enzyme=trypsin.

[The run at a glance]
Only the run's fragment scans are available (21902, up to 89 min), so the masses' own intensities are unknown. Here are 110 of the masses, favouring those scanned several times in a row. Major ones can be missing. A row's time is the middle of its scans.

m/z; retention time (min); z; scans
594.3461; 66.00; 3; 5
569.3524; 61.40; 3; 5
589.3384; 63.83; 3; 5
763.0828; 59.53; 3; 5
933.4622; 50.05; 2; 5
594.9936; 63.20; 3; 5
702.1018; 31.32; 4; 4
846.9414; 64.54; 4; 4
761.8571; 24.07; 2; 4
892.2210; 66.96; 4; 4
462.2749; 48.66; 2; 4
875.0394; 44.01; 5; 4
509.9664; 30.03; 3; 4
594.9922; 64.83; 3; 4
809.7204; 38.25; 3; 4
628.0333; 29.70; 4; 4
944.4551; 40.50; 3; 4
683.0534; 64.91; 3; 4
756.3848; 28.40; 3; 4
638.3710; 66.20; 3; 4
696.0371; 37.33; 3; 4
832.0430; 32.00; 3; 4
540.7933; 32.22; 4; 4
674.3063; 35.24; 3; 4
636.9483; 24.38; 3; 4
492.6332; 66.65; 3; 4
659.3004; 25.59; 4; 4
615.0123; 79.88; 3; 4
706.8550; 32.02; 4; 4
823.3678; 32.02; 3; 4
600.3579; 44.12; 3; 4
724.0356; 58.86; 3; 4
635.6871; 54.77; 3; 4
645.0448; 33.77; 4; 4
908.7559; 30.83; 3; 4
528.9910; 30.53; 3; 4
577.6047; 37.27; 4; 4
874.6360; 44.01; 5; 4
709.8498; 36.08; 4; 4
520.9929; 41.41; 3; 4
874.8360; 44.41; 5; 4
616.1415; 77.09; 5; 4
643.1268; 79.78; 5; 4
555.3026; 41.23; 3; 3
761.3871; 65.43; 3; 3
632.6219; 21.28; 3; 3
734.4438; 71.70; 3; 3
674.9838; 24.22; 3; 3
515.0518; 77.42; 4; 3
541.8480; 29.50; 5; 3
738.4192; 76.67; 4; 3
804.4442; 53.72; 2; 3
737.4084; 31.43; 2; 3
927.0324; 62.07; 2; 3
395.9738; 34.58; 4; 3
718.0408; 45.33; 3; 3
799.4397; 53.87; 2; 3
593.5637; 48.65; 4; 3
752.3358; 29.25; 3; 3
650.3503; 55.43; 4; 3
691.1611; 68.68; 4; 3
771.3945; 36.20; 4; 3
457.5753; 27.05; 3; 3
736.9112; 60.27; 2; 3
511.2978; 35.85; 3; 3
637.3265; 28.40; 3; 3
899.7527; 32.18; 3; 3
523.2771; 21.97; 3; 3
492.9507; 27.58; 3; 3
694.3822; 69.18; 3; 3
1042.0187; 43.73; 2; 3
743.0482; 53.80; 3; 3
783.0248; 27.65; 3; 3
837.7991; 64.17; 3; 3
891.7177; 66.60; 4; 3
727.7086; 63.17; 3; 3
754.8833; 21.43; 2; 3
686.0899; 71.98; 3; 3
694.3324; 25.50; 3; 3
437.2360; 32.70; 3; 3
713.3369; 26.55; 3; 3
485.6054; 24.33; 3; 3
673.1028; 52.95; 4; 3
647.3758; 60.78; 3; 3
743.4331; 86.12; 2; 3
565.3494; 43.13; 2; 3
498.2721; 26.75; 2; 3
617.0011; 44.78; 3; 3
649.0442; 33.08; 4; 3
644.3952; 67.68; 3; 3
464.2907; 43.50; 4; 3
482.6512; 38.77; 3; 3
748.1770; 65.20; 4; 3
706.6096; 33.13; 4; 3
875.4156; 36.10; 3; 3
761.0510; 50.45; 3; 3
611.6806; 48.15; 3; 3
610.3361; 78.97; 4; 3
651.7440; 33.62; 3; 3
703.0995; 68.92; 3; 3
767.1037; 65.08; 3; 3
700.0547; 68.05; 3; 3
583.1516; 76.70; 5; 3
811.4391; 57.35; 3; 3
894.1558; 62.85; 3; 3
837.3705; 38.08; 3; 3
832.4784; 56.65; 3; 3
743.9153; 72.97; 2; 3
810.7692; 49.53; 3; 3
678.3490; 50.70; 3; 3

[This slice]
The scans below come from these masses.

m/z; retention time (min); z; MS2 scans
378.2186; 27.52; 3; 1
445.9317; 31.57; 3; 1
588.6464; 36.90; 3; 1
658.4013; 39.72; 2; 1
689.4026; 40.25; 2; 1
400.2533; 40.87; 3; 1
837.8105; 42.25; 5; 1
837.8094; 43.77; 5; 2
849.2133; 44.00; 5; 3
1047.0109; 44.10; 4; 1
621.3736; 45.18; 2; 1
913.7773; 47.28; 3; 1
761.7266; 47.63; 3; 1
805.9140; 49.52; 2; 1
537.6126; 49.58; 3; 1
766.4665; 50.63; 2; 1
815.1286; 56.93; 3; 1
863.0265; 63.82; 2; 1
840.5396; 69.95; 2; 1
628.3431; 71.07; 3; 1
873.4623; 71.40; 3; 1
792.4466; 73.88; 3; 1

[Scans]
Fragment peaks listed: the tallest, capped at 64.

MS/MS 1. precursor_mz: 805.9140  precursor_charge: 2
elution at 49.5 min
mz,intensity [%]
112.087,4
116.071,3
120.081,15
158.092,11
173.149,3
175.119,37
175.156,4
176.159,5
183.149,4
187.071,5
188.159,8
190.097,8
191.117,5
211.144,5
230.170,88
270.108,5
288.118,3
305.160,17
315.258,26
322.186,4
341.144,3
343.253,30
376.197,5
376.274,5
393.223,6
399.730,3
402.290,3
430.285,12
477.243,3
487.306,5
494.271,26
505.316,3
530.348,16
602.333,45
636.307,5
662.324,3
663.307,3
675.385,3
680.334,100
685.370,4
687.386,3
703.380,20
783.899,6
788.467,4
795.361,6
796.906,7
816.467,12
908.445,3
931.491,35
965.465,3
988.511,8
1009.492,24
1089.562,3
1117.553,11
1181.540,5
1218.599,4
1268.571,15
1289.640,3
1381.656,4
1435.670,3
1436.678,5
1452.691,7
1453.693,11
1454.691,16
Peaks accounted for: 175.12 = y1 +R; 322.19 = y2 +F; 393.22 = y3 +A; 494.27 = y4 +T; 680.33 = y6 +GE; 795.36 = y7 +D; 908.45 = y8 +L; 1009.49 = y9 +T; 1181.54 = y11 +GD; 1268.57 = y12 +S; 343.25 = b1 +(+229.16)-L; 430.29 = b2 +S; 487.31 = b3 +G; 602.33 = b4 +D; 703.38 = b5 +T; 816.47 = b6 +L; 931.49 = b7 +D; 988.51 = b8 +G; 1117.55 = b9 +E; 1218.60 = b10 +T; 1289.64 = b11 +A; 158.09 = y1-NH3; 305.16 = y2-NH3; 376.20 = y3-NH3; 477.24 = y4-NH3; 662.32 = y6-H2O; 663.31 = y6-NH3; 685.37 = b5-H2O; 315.26 = a1; 402.29 = a2; 675.39 = a5; 788.47 = a6; 1089.56 = a9; 796.91 = precursor-H2O^2; 187.07 = int(GE); 270.11 = int(GET-H2O); 288.12 = int(GET); 112.09 = immonium R-NH3; 120.08 = immonium F; 230.17 = intact tag
Assignment: (+229.16)-LSGDTLDGETAFR
P(correct): 99%
Runners-up: none

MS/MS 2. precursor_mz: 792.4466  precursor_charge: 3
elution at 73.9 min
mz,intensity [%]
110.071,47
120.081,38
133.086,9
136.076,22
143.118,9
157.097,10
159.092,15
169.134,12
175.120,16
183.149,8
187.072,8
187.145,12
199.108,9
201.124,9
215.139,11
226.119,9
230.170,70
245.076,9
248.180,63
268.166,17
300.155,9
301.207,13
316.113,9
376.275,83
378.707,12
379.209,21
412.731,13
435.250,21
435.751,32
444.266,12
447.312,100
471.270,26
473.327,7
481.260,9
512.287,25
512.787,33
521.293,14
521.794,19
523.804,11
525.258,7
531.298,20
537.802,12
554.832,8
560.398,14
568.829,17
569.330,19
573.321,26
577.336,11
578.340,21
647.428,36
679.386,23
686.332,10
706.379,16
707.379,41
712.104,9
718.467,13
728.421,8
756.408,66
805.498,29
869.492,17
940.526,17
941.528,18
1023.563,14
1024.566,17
Peaks accounted for: nothing assigned
Assignment: no confident match

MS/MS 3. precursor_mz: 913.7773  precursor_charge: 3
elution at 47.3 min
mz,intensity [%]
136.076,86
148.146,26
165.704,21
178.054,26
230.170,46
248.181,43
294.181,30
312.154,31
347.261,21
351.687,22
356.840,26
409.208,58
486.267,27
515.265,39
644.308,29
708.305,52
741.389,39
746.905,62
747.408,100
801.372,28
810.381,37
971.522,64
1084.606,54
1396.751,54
Peaks accounted for: nothing assigned
Assignment: no peptide assigned

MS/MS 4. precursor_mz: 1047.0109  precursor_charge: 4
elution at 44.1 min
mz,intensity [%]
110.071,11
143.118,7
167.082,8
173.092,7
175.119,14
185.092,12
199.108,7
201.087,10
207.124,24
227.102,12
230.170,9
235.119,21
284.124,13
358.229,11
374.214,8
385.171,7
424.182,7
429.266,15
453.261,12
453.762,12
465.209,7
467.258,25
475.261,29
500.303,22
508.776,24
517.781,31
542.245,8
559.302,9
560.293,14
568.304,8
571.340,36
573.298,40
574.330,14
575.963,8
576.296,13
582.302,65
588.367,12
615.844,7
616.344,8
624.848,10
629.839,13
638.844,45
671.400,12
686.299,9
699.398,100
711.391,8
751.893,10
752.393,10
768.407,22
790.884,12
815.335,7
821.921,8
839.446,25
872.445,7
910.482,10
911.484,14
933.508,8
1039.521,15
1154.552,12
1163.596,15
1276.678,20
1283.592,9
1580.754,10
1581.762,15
Peaks accounted for: 175.12 = y1 +R; 374.21 = y3 +QA; 475.26 = y4 +T; 574.33 = y5 +V; 711.39 = y6 +H; 768.41 = y7 +G; 839.45 = y8 +A; 910.48 = y9 +A; 1039.52 = y10 +E; 1154.55 = y11 +D; 1283.59 = y12 +E; 1580.75 = y15 +PSL; 790.88 = y15^2; 358.23 = b1 +(+229.16)-Q; 429.27 = b2 +A; 500.30 = b3 +A; 571.34 = b4 +A; 699.40 = b5 +Q; 933.51 = b7 +PH; 467.26 = b7^2; 517.78 = b8^2 +T; 1163.60 = b9 +E; 582.30 = b9^2; 1276.68 = b10 +I; 638.84 = b10^2; 751.89 = b12^2 +PE; 508.78 = b8-H2O^2; 573.30 = b9-H2O^2; 629.84 = b10-H2O^2; 821.92 = b14-H2O^2; 872.45 = b15-H2O^2; 671.40 = a5; 167.08 = int(PS-H2O); 173.09 = int(TA); 185.09 = int(PS); 199.11 = int(TP); 201.09 = int(AE); 207.12 = int(PH-CO); 227.10 = int(PE); 235.12 = int(PH); 284.12 = int(PEG); 385.17 = int(PEGT); 465.21 = int(PHTE); 542.25 = int(PSLED); 110.07 = immonium H; 230.17 = intact tag; 752.39 = b12^2 M+1; 1581.76 = y15 M+1
Assignment: (+229.16)-QAAAQPHTEIPEGTTAEEAGIGDTPSLEDEAAGHVTQAR
P(correct): 99%
Runners-up: none

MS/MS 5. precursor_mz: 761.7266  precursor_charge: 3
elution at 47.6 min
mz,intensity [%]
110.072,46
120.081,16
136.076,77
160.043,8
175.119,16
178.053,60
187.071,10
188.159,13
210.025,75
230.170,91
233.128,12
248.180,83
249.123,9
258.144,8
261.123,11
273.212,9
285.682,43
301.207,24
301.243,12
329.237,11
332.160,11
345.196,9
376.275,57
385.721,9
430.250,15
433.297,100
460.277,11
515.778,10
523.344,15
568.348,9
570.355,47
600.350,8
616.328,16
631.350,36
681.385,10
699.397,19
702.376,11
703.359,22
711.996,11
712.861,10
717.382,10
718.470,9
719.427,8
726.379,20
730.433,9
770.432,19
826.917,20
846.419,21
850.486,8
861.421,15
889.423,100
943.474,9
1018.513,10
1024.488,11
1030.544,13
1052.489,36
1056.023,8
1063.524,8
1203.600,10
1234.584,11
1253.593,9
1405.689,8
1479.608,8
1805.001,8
Peaks accounted for: 376.28 = y1 +K(+229.16); 433.30 = y2 +G; 570.36 = y3 +H; 285.68 = y3^2; 699.40 = y4 +E; 770.43 = y5 +A; 385.72 = y5^2; 1030.54 = y7 +PY; 515.78 = y7^2; 301.21 = b1 +(+229.16)-A; 430.25 = b2 +E; 616.33 = b3 +W; 703.36 = b4 +S; 889.42 = b6 +GE; 1052.49 = b7 +Y; 681.39 = y4-H2O; 1234.58 = b9-H2O; 273.21 = a1; 1024.49 = a7; 187.07 = int(GE); 233.13 = int(PY-CO); 261.12 = int(PY); 332.16 = int(PYA); 110.07 = immonium H; 136.08 = immonium Y; 230.17 = intact tag
Assignment: (+229.16)-AEWSGEYISPYAEHGK(+229.16) via the M+1 peak
P(correct): 90%
Runners-up: none

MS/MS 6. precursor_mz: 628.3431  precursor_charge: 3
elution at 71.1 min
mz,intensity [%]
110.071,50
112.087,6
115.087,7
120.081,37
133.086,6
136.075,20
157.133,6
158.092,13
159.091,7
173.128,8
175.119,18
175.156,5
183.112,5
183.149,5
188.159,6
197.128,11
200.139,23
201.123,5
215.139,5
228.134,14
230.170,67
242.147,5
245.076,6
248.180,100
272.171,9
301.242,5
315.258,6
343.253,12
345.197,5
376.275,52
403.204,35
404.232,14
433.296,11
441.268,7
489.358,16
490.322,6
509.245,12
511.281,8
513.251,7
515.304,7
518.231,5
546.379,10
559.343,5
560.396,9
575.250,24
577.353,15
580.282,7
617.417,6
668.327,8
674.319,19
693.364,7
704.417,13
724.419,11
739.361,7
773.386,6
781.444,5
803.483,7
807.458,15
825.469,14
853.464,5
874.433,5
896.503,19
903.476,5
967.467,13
Peaks accounted for: 175.12 = y1 +R; 403.20 = y4 +GNG; 518.23 = y5 +D; 575.25 = y6 +G; 674.32 = y7 +V; 773.39 = y8 +V; 874.43 = y9 +T; 343.25 = b1 +(+229.16)-I; 490.32 = b2 +F; 577.35 = b3 +S; 724.42 = b4 +F; 825.47 = b5 +T; 896.50 = b6 +A; 158.09 = y1-NH3; 559.34 = b3-H2O; 807.46 = b5-H2O; 315.26 = a1; 112.09 = immonium R-NH3; 120.08 = immonium F; 230.17 = intact tag
Assignment: (+229.16)-IFSFTALTVVGDGNGR
P(correct): 99%
Runners-up: none
Further peaks fit a co-eluting peptide: (+229.16)-M(+15.99)GAYAIDLLLAGYGGR, 3+, precursor 629.34. Ions: 509.25 = y5; 580.28 = y6; 668.33 = b4; 693.36 = y7; 739.36 = b5; 967.47 = b7

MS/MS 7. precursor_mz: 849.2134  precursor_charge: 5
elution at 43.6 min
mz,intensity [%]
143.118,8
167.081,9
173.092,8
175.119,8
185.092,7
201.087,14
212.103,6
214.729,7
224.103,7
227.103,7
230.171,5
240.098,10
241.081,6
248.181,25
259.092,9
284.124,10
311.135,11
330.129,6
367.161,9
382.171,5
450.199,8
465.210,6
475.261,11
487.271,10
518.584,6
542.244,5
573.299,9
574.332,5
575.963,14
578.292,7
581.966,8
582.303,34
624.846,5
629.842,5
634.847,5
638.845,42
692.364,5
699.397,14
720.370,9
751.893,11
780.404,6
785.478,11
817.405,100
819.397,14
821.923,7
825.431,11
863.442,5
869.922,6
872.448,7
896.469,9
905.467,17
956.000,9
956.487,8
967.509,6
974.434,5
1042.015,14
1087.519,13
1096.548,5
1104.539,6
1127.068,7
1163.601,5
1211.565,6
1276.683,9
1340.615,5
Peaks accounted for: 175.12 = y1 +R; 475.26 = y4 +TQA; 574.33 = y5 +V; 825.43 = y7 +GH(+57.02); 896.47 = y8 +A; 967.51 = y9 +A; 1096.55 = y10 +E; 1211.57 = y11 +D; 1340.62 = y12 +E; 819.40 = y15^2 +PSL; 869.92 = y16^2 +T; 699.40 = b5; 1163.60 = b9; 582.30 = b9^2; 1276.68 = b10 +I; 638.85 = b10^2; 751.89 = b12^2 +PE; 780.40 = b13^2 +G; 573.30 = b9-H2O^2; 629.84 = b10-H2O^2; 821.92 = b14-H2O^2; 872.45 = b15-H2O^2; 284.12 = int(PEG); 330.13 = int(AEE); 465.21 = int(PHTE); 542.24 = int(PSLED); 578.29 = int(PHTEI); 230.17 = intact tag
Assignment: (+229.16)-QAAAQPHTEIPEGTTAEEAGIGDTPSLEDEAAGH(+57.02)VTQAR
P(correct): 40%
Runners-up: none

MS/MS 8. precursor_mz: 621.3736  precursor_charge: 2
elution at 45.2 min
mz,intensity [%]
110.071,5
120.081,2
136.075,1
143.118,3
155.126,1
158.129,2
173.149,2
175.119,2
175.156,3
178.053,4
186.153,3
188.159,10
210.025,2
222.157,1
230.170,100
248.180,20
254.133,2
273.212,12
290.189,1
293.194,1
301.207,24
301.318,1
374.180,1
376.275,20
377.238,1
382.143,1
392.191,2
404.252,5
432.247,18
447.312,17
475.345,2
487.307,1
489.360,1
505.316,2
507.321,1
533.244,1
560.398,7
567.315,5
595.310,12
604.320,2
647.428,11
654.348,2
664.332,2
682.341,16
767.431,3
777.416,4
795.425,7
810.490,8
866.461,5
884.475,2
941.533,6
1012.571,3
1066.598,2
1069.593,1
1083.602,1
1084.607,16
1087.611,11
Peaks accounted for: 376.28 = y1 +K(+229.16); 447.31 = y2 +A; 560.40 = y3 +I; 647.43 = y4 +S; 810.49 = y5 +Y; 941.53 = y6 +M; 301.21 = b1 +(+229.16)-A; 432.25 = b2 +M; 595.31 = b3 +Y; 682.34 = b4 +S; 795.43 = b5 +I; 866.46 = b6 +A; 664.33 = b4-H2O; 777.42 = b5-H2O; 273.21 = a1; 404.25 = a2; 567.32 = a3; 654.35 = a4; 767.43 = a5; 382.14 = int(MYS); 136.08 = immonium Y; 230.17 = intact tag
Assignment: (+229.16)-AMYSIAK(+229.16)
P(correct): 90%
Runners-up: none

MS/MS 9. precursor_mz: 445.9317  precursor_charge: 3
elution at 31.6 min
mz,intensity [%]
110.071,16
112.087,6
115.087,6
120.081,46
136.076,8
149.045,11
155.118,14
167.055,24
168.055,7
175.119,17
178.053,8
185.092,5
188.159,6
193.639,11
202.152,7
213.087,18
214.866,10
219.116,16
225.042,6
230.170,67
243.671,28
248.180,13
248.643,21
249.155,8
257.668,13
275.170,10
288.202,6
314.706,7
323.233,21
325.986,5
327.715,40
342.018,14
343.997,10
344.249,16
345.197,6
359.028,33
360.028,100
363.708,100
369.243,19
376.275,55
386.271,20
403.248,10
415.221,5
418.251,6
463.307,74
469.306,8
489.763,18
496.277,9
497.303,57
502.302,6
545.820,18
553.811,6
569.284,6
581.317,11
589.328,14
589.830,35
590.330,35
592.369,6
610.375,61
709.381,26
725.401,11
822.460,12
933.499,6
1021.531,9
Peaks accounted for: 376.28 = y1 +K(+229.16); 463.31 = y2 +S; 610.38 = y3 +F; 725.40 = y4 +D; 822.46 = y5 +P; 386.27 = b1 +(+229.16)-R; 193.64 = b1^2; 257.67 = b2^2 +Q; 363.71 = b4^2 +PD; 592.37 = y3-H2O; 497.30 = b2-NH3; 249.16 = b2-NH3^2; 709.38 = b4-NH3; 112.09 = immonium R-NH3; 120.08 = immonium F; 230.17 = intact tag
Assignment: (+229.16)-RQPDFSK(+229.16)
P(correct): 99%
Runners-up: none

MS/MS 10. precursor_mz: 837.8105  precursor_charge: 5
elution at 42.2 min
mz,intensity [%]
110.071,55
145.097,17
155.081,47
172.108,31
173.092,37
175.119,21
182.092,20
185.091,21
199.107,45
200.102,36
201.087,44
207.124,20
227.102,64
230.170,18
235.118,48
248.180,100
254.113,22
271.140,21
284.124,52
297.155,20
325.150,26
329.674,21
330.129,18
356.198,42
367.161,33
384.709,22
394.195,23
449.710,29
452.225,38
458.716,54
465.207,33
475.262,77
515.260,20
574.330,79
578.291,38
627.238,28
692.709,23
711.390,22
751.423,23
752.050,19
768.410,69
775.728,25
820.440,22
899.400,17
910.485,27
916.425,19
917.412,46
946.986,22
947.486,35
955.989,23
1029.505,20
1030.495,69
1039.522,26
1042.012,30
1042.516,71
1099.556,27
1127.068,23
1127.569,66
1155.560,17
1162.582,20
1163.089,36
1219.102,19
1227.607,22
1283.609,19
Same neutral mass as scan 4, at another charge, but 2 min earlier. Recurring here: that scan's y1, y4, y5, y6, y7, y9 and y10.
Peaks accounted for: 175.12 = y1 +R; 475.26 = y4 +TQA; 574.33 = y5 +V; 711.39 = y6 +H; 356.20 = y6^2; 768.41 = y7 +G; 384.71 = y7^2; 910.49 = y9 +AA; 1039.52 = y10 +E; 200.10 = int(AAG); 271.14 = int(AAQ); 284.12 = int(PEG); 297.16 = int(AQP); 330.13 = int(AEE); 465.21 = int(PHTE); 578.29 = int(PHTEI); 110.07 = immonium H; 230.17 = intact tag
Assignment: (+229.16)-QAAAQPHTEIPEGTTAEEAGIGDTPSLEDEAAGHVTQAR
P(correct): 60%
Runners-up: none

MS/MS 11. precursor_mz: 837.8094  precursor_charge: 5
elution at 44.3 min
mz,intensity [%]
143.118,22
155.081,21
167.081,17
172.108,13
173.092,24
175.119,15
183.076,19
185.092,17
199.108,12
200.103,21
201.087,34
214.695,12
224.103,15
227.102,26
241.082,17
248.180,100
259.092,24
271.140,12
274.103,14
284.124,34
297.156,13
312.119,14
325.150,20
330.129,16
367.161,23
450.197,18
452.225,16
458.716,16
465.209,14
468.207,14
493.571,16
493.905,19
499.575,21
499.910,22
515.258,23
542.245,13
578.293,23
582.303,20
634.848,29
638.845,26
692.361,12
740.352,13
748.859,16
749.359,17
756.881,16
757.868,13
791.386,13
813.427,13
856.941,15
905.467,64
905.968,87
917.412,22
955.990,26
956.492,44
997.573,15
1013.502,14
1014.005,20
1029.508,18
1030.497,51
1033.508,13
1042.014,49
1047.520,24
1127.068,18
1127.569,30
The same neutral mass as scan 4, in a different charge state and at about the same time. The peaks in common include scan 4's b9^2, b10^2 and y1.
Peaks accounted for: 175.12 = y1 +R; 582.30 = b9^2; 638.85 = b10^2 +I
Assignment: (+229.16)-QAAAQPHTEIPEGTTAEEAGIGDTPSLEDEAAGHVTQAR
P(correct): 60%
Runners-up: (+229.16)-DNPGTSSSQC(+57.02)C(+57.02)TQK(+229.16)ENLRPSSPHRSTQWNNPR (prob. 10%)

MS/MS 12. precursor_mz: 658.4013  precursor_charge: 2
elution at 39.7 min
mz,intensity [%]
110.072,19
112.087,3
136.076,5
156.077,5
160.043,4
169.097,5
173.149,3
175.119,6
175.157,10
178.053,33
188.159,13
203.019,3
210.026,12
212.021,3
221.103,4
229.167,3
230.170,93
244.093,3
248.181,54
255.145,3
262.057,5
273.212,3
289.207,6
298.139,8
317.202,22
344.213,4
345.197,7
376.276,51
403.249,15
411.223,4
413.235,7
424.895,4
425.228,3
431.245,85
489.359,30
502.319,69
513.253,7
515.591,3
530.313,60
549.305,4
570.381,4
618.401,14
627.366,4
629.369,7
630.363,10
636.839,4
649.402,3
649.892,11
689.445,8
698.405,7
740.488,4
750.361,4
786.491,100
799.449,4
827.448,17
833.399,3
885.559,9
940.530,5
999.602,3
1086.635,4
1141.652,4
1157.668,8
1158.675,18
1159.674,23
Peaks accounted for: 376.28 = y1 +K(+229.16); 489.36 = y2 +L; 618.40 = y3 +E; 689.45 = y4 +A; 786.49 = y5 +P; 885.56 = y6 +V; 999.60 = y7 +N; 317.20 = b1 +(+229.16)-S; 431.25 = b2 +N; 530.31 = b3 +V; 627.37 = b4 +P; 698.41 = b5 +A; 827.45 = b6 +E; 940.53 = b7 +L; 413.24 = b2-H2O; 289.21 = a1; 403.25 = a2; 502.32 = a3; 799.45 = a6; 649.40 = precursor-H2O^2; 649.89 = precursor-NH3^2; 169.10 = int(PA); 298.14 = int(PAE); 411.22 = int(PAEL); 230.17 = intact tag
Assignment: (+229.16)-SNVPAELK(+229.16)
P(correct): 99%
Runners-up: none

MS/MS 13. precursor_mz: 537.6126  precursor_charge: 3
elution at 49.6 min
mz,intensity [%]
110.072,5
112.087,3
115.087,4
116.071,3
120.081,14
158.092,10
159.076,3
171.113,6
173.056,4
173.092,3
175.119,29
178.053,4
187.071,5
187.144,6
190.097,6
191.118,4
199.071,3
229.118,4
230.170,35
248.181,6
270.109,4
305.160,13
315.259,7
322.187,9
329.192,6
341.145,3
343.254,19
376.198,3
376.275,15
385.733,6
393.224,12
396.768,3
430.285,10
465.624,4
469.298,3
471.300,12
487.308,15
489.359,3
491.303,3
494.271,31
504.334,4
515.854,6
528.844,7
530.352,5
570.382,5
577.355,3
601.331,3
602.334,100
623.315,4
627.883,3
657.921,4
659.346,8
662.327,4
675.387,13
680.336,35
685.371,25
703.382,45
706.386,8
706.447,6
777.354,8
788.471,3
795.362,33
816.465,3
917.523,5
The same neutral mass as scan 1, at another charge and at about the same time. The peaks in common include scan 1's b5, b6, y1, y2, y3, y4, y6 and y7.
Peaks accounted for: 175.12 = y1 +R; 322.19 = y2 +F; 393.22 = y3 +A; 494.27 = y4 +T; 623.32 = y5 +E; 680.34 = y6 +G; 795.36 = y7 +D; 343.25 = b1 +(+229.16)-L; 430.29 = b2 +S; 487.31 = b3 +G; 602.33 = b4 +D; 703.38 = b5 +T; 816.47 = b6 +L; 158.09 = y1-NH3; 305.16 = y2-NH3; 376.20 = y3-NH3; 662.33 = y6-H2O; 777.35 = y7-H2O; 469.30 = b3-H2O; 685.37 = b5-H2O; 315.26 = a1; 675.39 = a5; 788.47 = a6; 159.08 = int(GE-CO); 173.06 = int(GD); 173.09 = int(TA); 187.07 = int(GE); 229.12 = int(LD); 112.09 = immonium R-NH3; 120.08 = immonium F; 230.17 = intact tag
Assignment: (+229.16)-LSGDTLDGETAFR
P(correct): 99%
Runners-up: none

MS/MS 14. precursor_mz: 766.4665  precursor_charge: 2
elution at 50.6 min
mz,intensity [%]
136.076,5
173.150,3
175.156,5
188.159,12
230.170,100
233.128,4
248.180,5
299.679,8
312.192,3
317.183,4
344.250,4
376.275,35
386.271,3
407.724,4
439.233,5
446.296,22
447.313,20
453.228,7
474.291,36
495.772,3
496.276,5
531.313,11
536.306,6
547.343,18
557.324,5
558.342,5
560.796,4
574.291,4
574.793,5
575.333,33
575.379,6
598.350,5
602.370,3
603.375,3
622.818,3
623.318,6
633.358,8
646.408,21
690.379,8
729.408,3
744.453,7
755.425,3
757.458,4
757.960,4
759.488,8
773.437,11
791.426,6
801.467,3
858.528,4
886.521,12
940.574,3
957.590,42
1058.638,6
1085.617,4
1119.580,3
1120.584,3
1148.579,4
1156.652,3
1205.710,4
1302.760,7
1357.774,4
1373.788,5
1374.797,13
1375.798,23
Peaks accounted for: 376.28 = y1 +K(+229.16); 447.31 = y2 +A; 646.41 = y4 +AQ; 759.49 = y5 +L; 957.59 = y7 +PT; 1058.64 = y8 +T; 1205.71 = y9 +F; 474.29 = b2 +(+229.16)-PF; 575.33 = b3 +T; 773.44 = b5 +PT; 886.52 = b6 +L; 1085.62 = b8 +AQ; 1156.65 = b9 +A; 558.34 = y3-NH3; 557.32 = b3-H2O; 755.43 = b5-H2O; 446.30 = a2; 547.34 = a3; 858.53 = a6; 757.46 = precursor-H2O^2; 312.19 = int(PTL); 230.17 = intact tag; 757.96 = precursor-H2O^2 M+1
Assignment: (+229.16)-PFTPTLAQAK(+229.16)
P(correct): 99%
Runners-up: none

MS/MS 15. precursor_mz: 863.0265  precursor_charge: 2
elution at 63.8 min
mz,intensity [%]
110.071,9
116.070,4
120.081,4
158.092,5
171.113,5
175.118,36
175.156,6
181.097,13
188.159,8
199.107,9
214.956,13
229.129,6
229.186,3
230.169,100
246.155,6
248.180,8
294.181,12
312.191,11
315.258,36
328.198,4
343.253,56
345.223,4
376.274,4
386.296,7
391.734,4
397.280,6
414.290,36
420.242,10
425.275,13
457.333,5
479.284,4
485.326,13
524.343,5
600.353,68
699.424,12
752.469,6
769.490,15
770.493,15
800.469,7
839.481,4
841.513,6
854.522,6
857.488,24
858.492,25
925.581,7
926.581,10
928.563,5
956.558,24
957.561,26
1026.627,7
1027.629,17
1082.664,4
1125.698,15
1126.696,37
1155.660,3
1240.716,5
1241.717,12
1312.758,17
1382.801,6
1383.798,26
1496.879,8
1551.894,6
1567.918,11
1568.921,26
Peaks accounted for: 175.12 = y1 +R; 246.16 = y2 +A; 345.22 = y3 +V; 769.49 = y7; 925.58 = y9 +GV; 1026.63 = y10 +T; 1125.70 = y11 +V; 1240.72 = y12 +D; 1382.80 = y14 +AA; 343.25 = b1 +(+229.16)-L; 414.29 = b2 +A; 485.33 = b3 +A; 600.35 = b4 +D; 699.42 = b5 +V; 800.47 = b6 +T; 857.49 = b7 +G; 956.56 = b8 +V; 158.09 = y1-NH3; 229.13 = y2-NH3; 328.20 = y3-NH3; 752.47 = y7-NH3; 839.48 = b7-H2O; 315.26 = a1; 386.30 = a2; 457.33 = a3; 928.56 = a8; 171.11 = int(VA); 181.10 = int(PT-H2O); 199.11 = int(PT); 294.18 = int(PTL-H2O); 312.19 = int(PTL); 397.28 = int(LLVA); 425.28 = int(PTLL); 524.34 = int(PTLLV); 230.17 = intact tag; 858.49 = b7 M+1; 957.56 = b8 M+1
Assignment: (+229.16)-LAADVTGVPTLLVAR
P(correct): 99%
Runners-up: none

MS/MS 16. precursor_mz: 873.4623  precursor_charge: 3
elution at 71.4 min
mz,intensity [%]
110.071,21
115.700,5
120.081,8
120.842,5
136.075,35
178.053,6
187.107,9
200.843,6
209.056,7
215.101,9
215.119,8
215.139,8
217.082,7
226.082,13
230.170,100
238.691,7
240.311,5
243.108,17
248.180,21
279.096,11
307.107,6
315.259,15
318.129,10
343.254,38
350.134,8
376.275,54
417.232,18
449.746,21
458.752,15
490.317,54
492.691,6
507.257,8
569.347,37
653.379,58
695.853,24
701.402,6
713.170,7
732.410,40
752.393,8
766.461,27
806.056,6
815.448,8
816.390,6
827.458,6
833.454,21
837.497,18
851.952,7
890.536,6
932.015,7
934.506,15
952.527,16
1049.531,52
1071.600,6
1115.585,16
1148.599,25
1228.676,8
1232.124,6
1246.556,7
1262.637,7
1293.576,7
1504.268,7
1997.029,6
Peaks accounted for: 376.28 = y1 +K(+229.16); 490.32 = y2 +N; 653.38 = y3 +Y; 766.46 = y4 +L; 837.50 = y5 +A; 952.53 = y6 +D; 1115.59 = y7 +Y; 1228.68 = y8 +L; 343.25 = b1 +(+229.16)-L; 569.35 = b3 +PE; 732.41 = b4 +Y; 833.45 = b5 +T; 934.51 = b6 +T; 1049.53 = b7 +D; 1148.60 = b8 +V; 1262.64 = b9 +N; 815.45 = b5-H2O; 315.26 = a1; 187.11 = int(DV-CO); 215.10 = int(DV); 217.08 = int(TD); 243.11 = int(NQ); 279.10 = int(YD); 318.13 = int(TTD); 350.13 = int(YDA); 136.08 = immonium Y; 230.17 = intact tag
Assignment: (+229.16)-LPEYTTDVNQLYDALYNK(+229.16)
P(correct): 99%
Runners-up: none

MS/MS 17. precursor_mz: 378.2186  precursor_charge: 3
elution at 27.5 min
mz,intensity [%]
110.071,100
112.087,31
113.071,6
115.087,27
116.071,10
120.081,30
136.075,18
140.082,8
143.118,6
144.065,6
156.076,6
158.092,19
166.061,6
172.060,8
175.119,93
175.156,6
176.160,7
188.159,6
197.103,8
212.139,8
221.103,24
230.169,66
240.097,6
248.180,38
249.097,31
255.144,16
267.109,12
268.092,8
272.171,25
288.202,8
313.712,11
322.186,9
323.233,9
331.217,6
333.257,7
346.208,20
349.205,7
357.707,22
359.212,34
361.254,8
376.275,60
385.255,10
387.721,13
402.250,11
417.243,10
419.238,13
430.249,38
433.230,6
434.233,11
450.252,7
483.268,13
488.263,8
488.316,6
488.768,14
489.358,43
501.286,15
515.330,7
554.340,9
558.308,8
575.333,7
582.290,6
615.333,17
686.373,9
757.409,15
Peaks accounted for: 175.12 = y1 +R; 272.17 = y2 +P; 419.24 = y3 +F; 387.72 = y7^2; 359.21 = b1 +(+229.16)-E; 430.25 = b2 +A; 501.29 = b3 +A; 558.31 = b4 +G; 357.71 = b5^2 +R; 158.09 = y1-NH3; 255.14 = y2-NH3; 615.33 = y5-NH3; 686.37 = y6-NH3; 757.41 = y7-NH3; 331.22 = a1; 402.25 = a2; 112.09 = immonium R-NH3; 120.08 = immonium F; 230.17 = intact tag
Assignment: (+229.16)-EAAGRFPR
P(correct): 99%
Runners-up: none

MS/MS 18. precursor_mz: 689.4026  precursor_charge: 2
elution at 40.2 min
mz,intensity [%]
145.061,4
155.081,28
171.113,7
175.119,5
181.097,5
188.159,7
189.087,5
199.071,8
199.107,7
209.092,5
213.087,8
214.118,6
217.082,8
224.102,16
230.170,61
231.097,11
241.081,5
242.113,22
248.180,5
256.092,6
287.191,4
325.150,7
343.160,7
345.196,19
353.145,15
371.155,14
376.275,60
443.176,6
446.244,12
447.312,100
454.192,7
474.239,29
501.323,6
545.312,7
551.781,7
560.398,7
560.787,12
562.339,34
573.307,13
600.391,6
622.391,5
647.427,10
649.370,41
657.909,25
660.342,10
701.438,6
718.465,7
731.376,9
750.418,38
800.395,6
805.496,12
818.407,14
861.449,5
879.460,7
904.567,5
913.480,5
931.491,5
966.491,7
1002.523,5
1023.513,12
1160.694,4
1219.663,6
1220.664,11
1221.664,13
Peaks accounted for: 376.28 = y1 +K(+229.16); 447.31 = y2 +A; 560.40 = y3 +L; 647.43 = y4 +S; 718.47 = y5 +A; 805.50 = y6 +S; 904.57 = y7 +V; 345.20 = b1 +(+229.16)-D; 474.24 = b2 +E; 573.31 = b3 +V; 660.34 = b4 +S; 731.38 = b5 +A; 818.41 = b6 +S; 931.49 = b7 +L; 1002.52 = b8 +A; 701.44 = y5-NH3; 800.40 = b6-H2O; 913.48 = b7-H2O; 446.24 = a2; 545.31 = a3; 230.17 = intact tag
Assignment: (+229.16)-DEVSASLAK(+229.16)
P(correct): 99%
Runners-up: none

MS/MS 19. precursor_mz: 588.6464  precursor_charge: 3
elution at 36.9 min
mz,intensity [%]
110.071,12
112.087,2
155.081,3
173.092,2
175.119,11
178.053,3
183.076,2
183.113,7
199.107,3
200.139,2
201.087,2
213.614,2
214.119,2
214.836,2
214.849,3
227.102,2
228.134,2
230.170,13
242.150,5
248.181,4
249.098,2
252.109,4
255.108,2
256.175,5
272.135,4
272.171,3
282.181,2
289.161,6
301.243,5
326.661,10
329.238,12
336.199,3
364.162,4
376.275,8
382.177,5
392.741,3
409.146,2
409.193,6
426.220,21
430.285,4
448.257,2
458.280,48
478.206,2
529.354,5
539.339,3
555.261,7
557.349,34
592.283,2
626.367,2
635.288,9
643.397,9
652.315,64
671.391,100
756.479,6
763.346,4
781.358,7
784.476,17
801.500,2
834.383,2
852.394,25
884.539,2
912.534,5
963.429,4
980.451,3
Peaks accounted for: 175.12 = y1 +R; 289.16 = y2 +N; 426.22 = y3 +H; 213.61 = y3^2; 555.26 = y4 +E; 652.32 = y5 +P; 326.66 = y5^2; 781.36 = y6 +E; 852.39 = y7 +A; 980.45 = y8 +Q; 329.24 = b1 +(+229.16)-V; 458.28 = b2 +E; 557.35 = b3 +V; 671.39 = b4 +N; 784.48 = b5 +L; 912.53 = b6 +Q; 272.14 = y2-NH3; 409.19 = y3-NH3; 635.29 = y5-NH3; 763.35 = y6-H2O; 382.18 = y6-H2O^2; 834.38 = y7-H2O; 963.43 = y8-NH3; 539.34 = b3-H2O; 301.24 = a1; 430.29 = a2; 529.35 = a3; 643.40 = a4; 756.48 = a5; 884.54 = a6; 173.09 = int(AE-CO); 183.08 = int(AE-H2O); 199.11 = int(EP-CO); 200.14 = int(NL-CO); 201.09 = int(AE); 214.12 = int(VN); 227.10 = int(EP); 228.13 = int(NL); 242.15 = int(LQ); 252.11 = int(HN); 364.16 = int(PEH); 478.21 = int(PEHN); 110.07 = immonium H; 112.09 = immonium R-NH3; 230.17 = intact tag
Assignment: (+229.16)-VEVNLQAEPEHNR
P(correct): 99%
Runners-up: none

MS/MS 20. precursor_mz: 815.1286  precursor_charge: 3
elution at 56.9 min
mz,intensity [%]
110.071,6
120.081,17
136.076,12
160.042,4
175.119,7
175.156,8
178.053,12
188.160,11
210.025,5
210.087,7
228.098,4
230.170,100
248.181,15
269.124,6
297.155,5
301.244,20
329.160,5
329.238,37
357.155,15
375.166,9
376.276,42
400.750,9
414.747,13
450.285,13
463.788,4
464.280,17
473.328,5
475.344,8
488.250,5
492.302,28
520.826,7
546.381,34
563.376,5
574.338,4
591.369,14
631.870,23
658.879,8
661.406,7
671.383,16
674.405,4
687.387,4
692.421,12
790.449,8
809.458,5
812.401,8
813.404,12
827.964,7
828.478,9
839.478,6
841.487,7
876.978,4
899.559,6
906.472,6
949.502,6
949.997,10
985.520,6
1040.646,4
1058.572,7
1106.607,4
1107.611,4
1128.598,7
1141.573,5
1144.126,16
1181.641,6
Peaks accounted for: 376.28 = y1 +K(+229.16); 475.34 = y2 +V; 546.38 = y3 +A; 661.41 = y4 +D; 790.45 = y5 +E; 631.87 = y7^2 +K(+229.16)D; 329.24 = b1 +(+229.16)-V; 492.30 = b2 +Y; 591.37 = b3 +V; 692.42 = b4 +T; 1181.64 = b8; 949.50 = b12^2; 674.41 = b4-H2O; 301.24 = a1; 563.38 = a3; 809.46 = precursor-NH3^3; 120.08 = immonium F; 136.08 = immonium Y; 230.17 = intact tag; 950.00 = b12^2 M+1
Assignment: (+229.16)-VYVTFLNDK(+229.16)DEDAVK(+229.16)
P(correct): 99%
Runners-up: none

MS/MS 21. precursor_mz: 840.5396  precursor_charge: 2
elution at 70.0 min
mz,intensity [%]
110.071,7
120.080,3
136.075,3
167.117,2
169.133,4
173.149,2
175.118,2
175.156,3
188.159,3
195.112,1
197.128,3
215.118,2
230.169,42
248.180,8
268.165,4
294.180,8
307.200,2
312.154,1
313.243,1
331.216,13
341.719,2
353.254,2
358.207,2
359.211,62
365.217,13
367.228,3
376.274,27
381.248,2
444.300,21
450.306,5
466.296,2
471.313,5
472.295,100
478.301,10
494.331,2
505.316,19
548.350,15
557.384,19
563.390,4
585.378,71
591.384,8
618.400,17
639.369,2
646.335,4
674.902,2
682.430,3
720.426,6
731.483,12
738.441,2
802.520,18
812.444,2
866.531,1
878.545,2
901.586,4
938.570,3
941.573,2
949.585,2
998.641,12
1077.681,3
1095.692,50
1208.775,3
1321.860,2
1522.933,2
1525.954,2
Peaks accounted for: 376.27 = y1 +K(+229.16); 505.32 = y2 +E; 618.40 = y3 +L; 731.48 = y4 +L; 802.52 = y5 +A; 901.59 = y6 +V; 998.64 = y7 +P; 1095.69 = y8 +P; 548.35 = y8^2; 1208.78 = y9 +L; 1321.86 = y10 +L; 359.21 = b1 +(+229.16)-E; 472.30 = b2 +L; 585.38 = b3 +L; 682.43 = b4 +P; 878.55 = b6 +PV; 949.59 = b7 +A; 1077.68 = y8-H2O; 331.22 = a1; 444.30 = a2; 557.38 = a3; 167.12 = int(PP-CO); 169.13 = int(PV-CO); 195.11 = int(PP); 197.13 = int(PV); 268.17 = int(PVA); 294.18 = int(PPV); 365.22 = int(PPVA); 381.25 = int(PVAL); 478.30 = int(PPVAL); 494.33 = int(PVALL); 591.38 = int(PPVALL); 230.17 = intact tag
Assignment: (+229.16)-ELLPPVALLEK(+229.16)
P(correct): 99%
Runners-up: none

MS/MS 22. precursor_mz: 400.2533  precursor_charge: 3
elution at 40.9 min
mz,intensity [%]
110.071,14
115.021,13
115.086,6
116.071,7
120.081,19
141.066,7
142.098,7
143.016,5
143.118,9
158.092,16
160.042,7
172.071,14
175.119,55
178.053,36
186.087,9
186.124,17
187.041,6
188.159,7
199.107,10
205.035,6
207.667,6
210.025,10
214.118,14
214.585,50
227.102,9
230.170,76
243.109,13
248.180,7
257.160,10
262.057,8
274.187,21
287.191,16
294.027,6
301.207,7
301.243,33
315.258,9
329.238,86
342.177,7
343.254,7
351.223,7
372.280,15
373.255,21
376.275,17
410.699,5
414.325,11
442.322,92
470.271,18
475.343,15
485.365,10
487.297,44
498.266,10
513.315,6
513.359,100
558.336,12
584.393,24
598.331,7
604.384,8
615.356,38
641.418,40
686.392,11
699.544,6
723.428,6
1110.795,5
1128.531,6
Peaks accounted for: 175.12 = y1 +R; 274.19 = y2 +V; 373.26 = y3 +V; 487.30 = y4 +N; 558.34 = y5 +A; 615.36 = y6 +G; 686.39 = y7 +A; 329.24 = b1 +(+229.16)-V; 442.32 = b2 +I; 513.36 = b3 +A; 584.39 = b4 +A; 641.42 = b5 +G; 158.09 = y1-NH3; 257.16 = y2-NH3; 470.27 = y4-NH3; 598.33 = y6-NH3; 301.24 = a1; 414.33 = a2; 485.37 = a3; 186.09 = int(AN); 186.12 = int(NV-CO); 214.12 = int(NV); 243.11 = int(GAN); 342.18 = int(GANV); 230.17 = intact tag
Assignment: (+229.16)-VIAAGANVVR
P(correct): 99%
Runners-up: none

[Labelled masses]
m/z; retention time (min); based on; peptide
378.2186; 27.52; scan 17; (+229.16)-EAAGRFPR
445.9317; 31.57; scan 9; (+229.16)-RQPDFSK(+229.16)
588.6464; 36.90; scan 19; (+229.16)-VEVNLQAEPEHNR
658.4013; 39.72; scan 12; (+229.16)-SNVPAELK(+229.16)
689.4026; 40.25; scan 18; (+229.16)-DEVSASLAK(+229.16)
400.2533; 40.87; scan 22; (+229.16)-VIAAGANVVR
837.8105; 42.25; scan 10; (+229.16)-QAAAQPHTEIPEGTTAEEAGIGDTPSLEDEAAGHVTQAR (uncertain)
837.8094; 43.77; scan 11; (+229.16)-QAAAQPHTEIPEGTTAEEAGIGDTPSLEDEAAGHVTQAR (uncertain)
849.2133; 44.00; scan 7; (+229.16)-QAAAQPHTEIPEGTTAEEAGIGDTPSLEDEAAGH(+57.02)VTQAR (only a guess)
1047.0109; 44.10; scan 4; (+229.16)-QAAAQPHTEIPEGTTAEEAGIGDTPSLEDEAAGHVTQAR
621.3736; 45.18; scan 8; (+229.16)-AMYSIAK(+229.16)
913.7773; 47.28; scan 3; unassigned
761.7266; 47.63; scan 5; (+229.16)-AEWSGEYISPYAEHGK(+229.16) via the M+1 peak
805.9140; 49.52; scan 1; (+229.16)-LSGDTLDGETAFR
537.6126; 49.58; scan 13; (+229.16)-LSGDTLDGETAFR
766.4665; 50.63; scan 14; (+229.16)-PFTPTLAQAK(+229.16)
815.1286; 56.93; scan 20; (+229.16)-VYVTFLNDK(+229.16)DEDAVK(+229.16)
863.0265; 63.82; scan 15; (+229.16)-LAADVTGVPTLLVAR
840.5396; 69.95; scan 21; (+229.16)-ELLPPVALLEK(+229.16)
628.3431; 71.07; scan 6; (+229.16)-IFSFTALTVVGDGNGR
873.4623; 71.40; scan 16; (+229.16)-LPEYTTDVNQLYDALYNK(+229.16)
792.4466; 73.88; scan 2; unassigned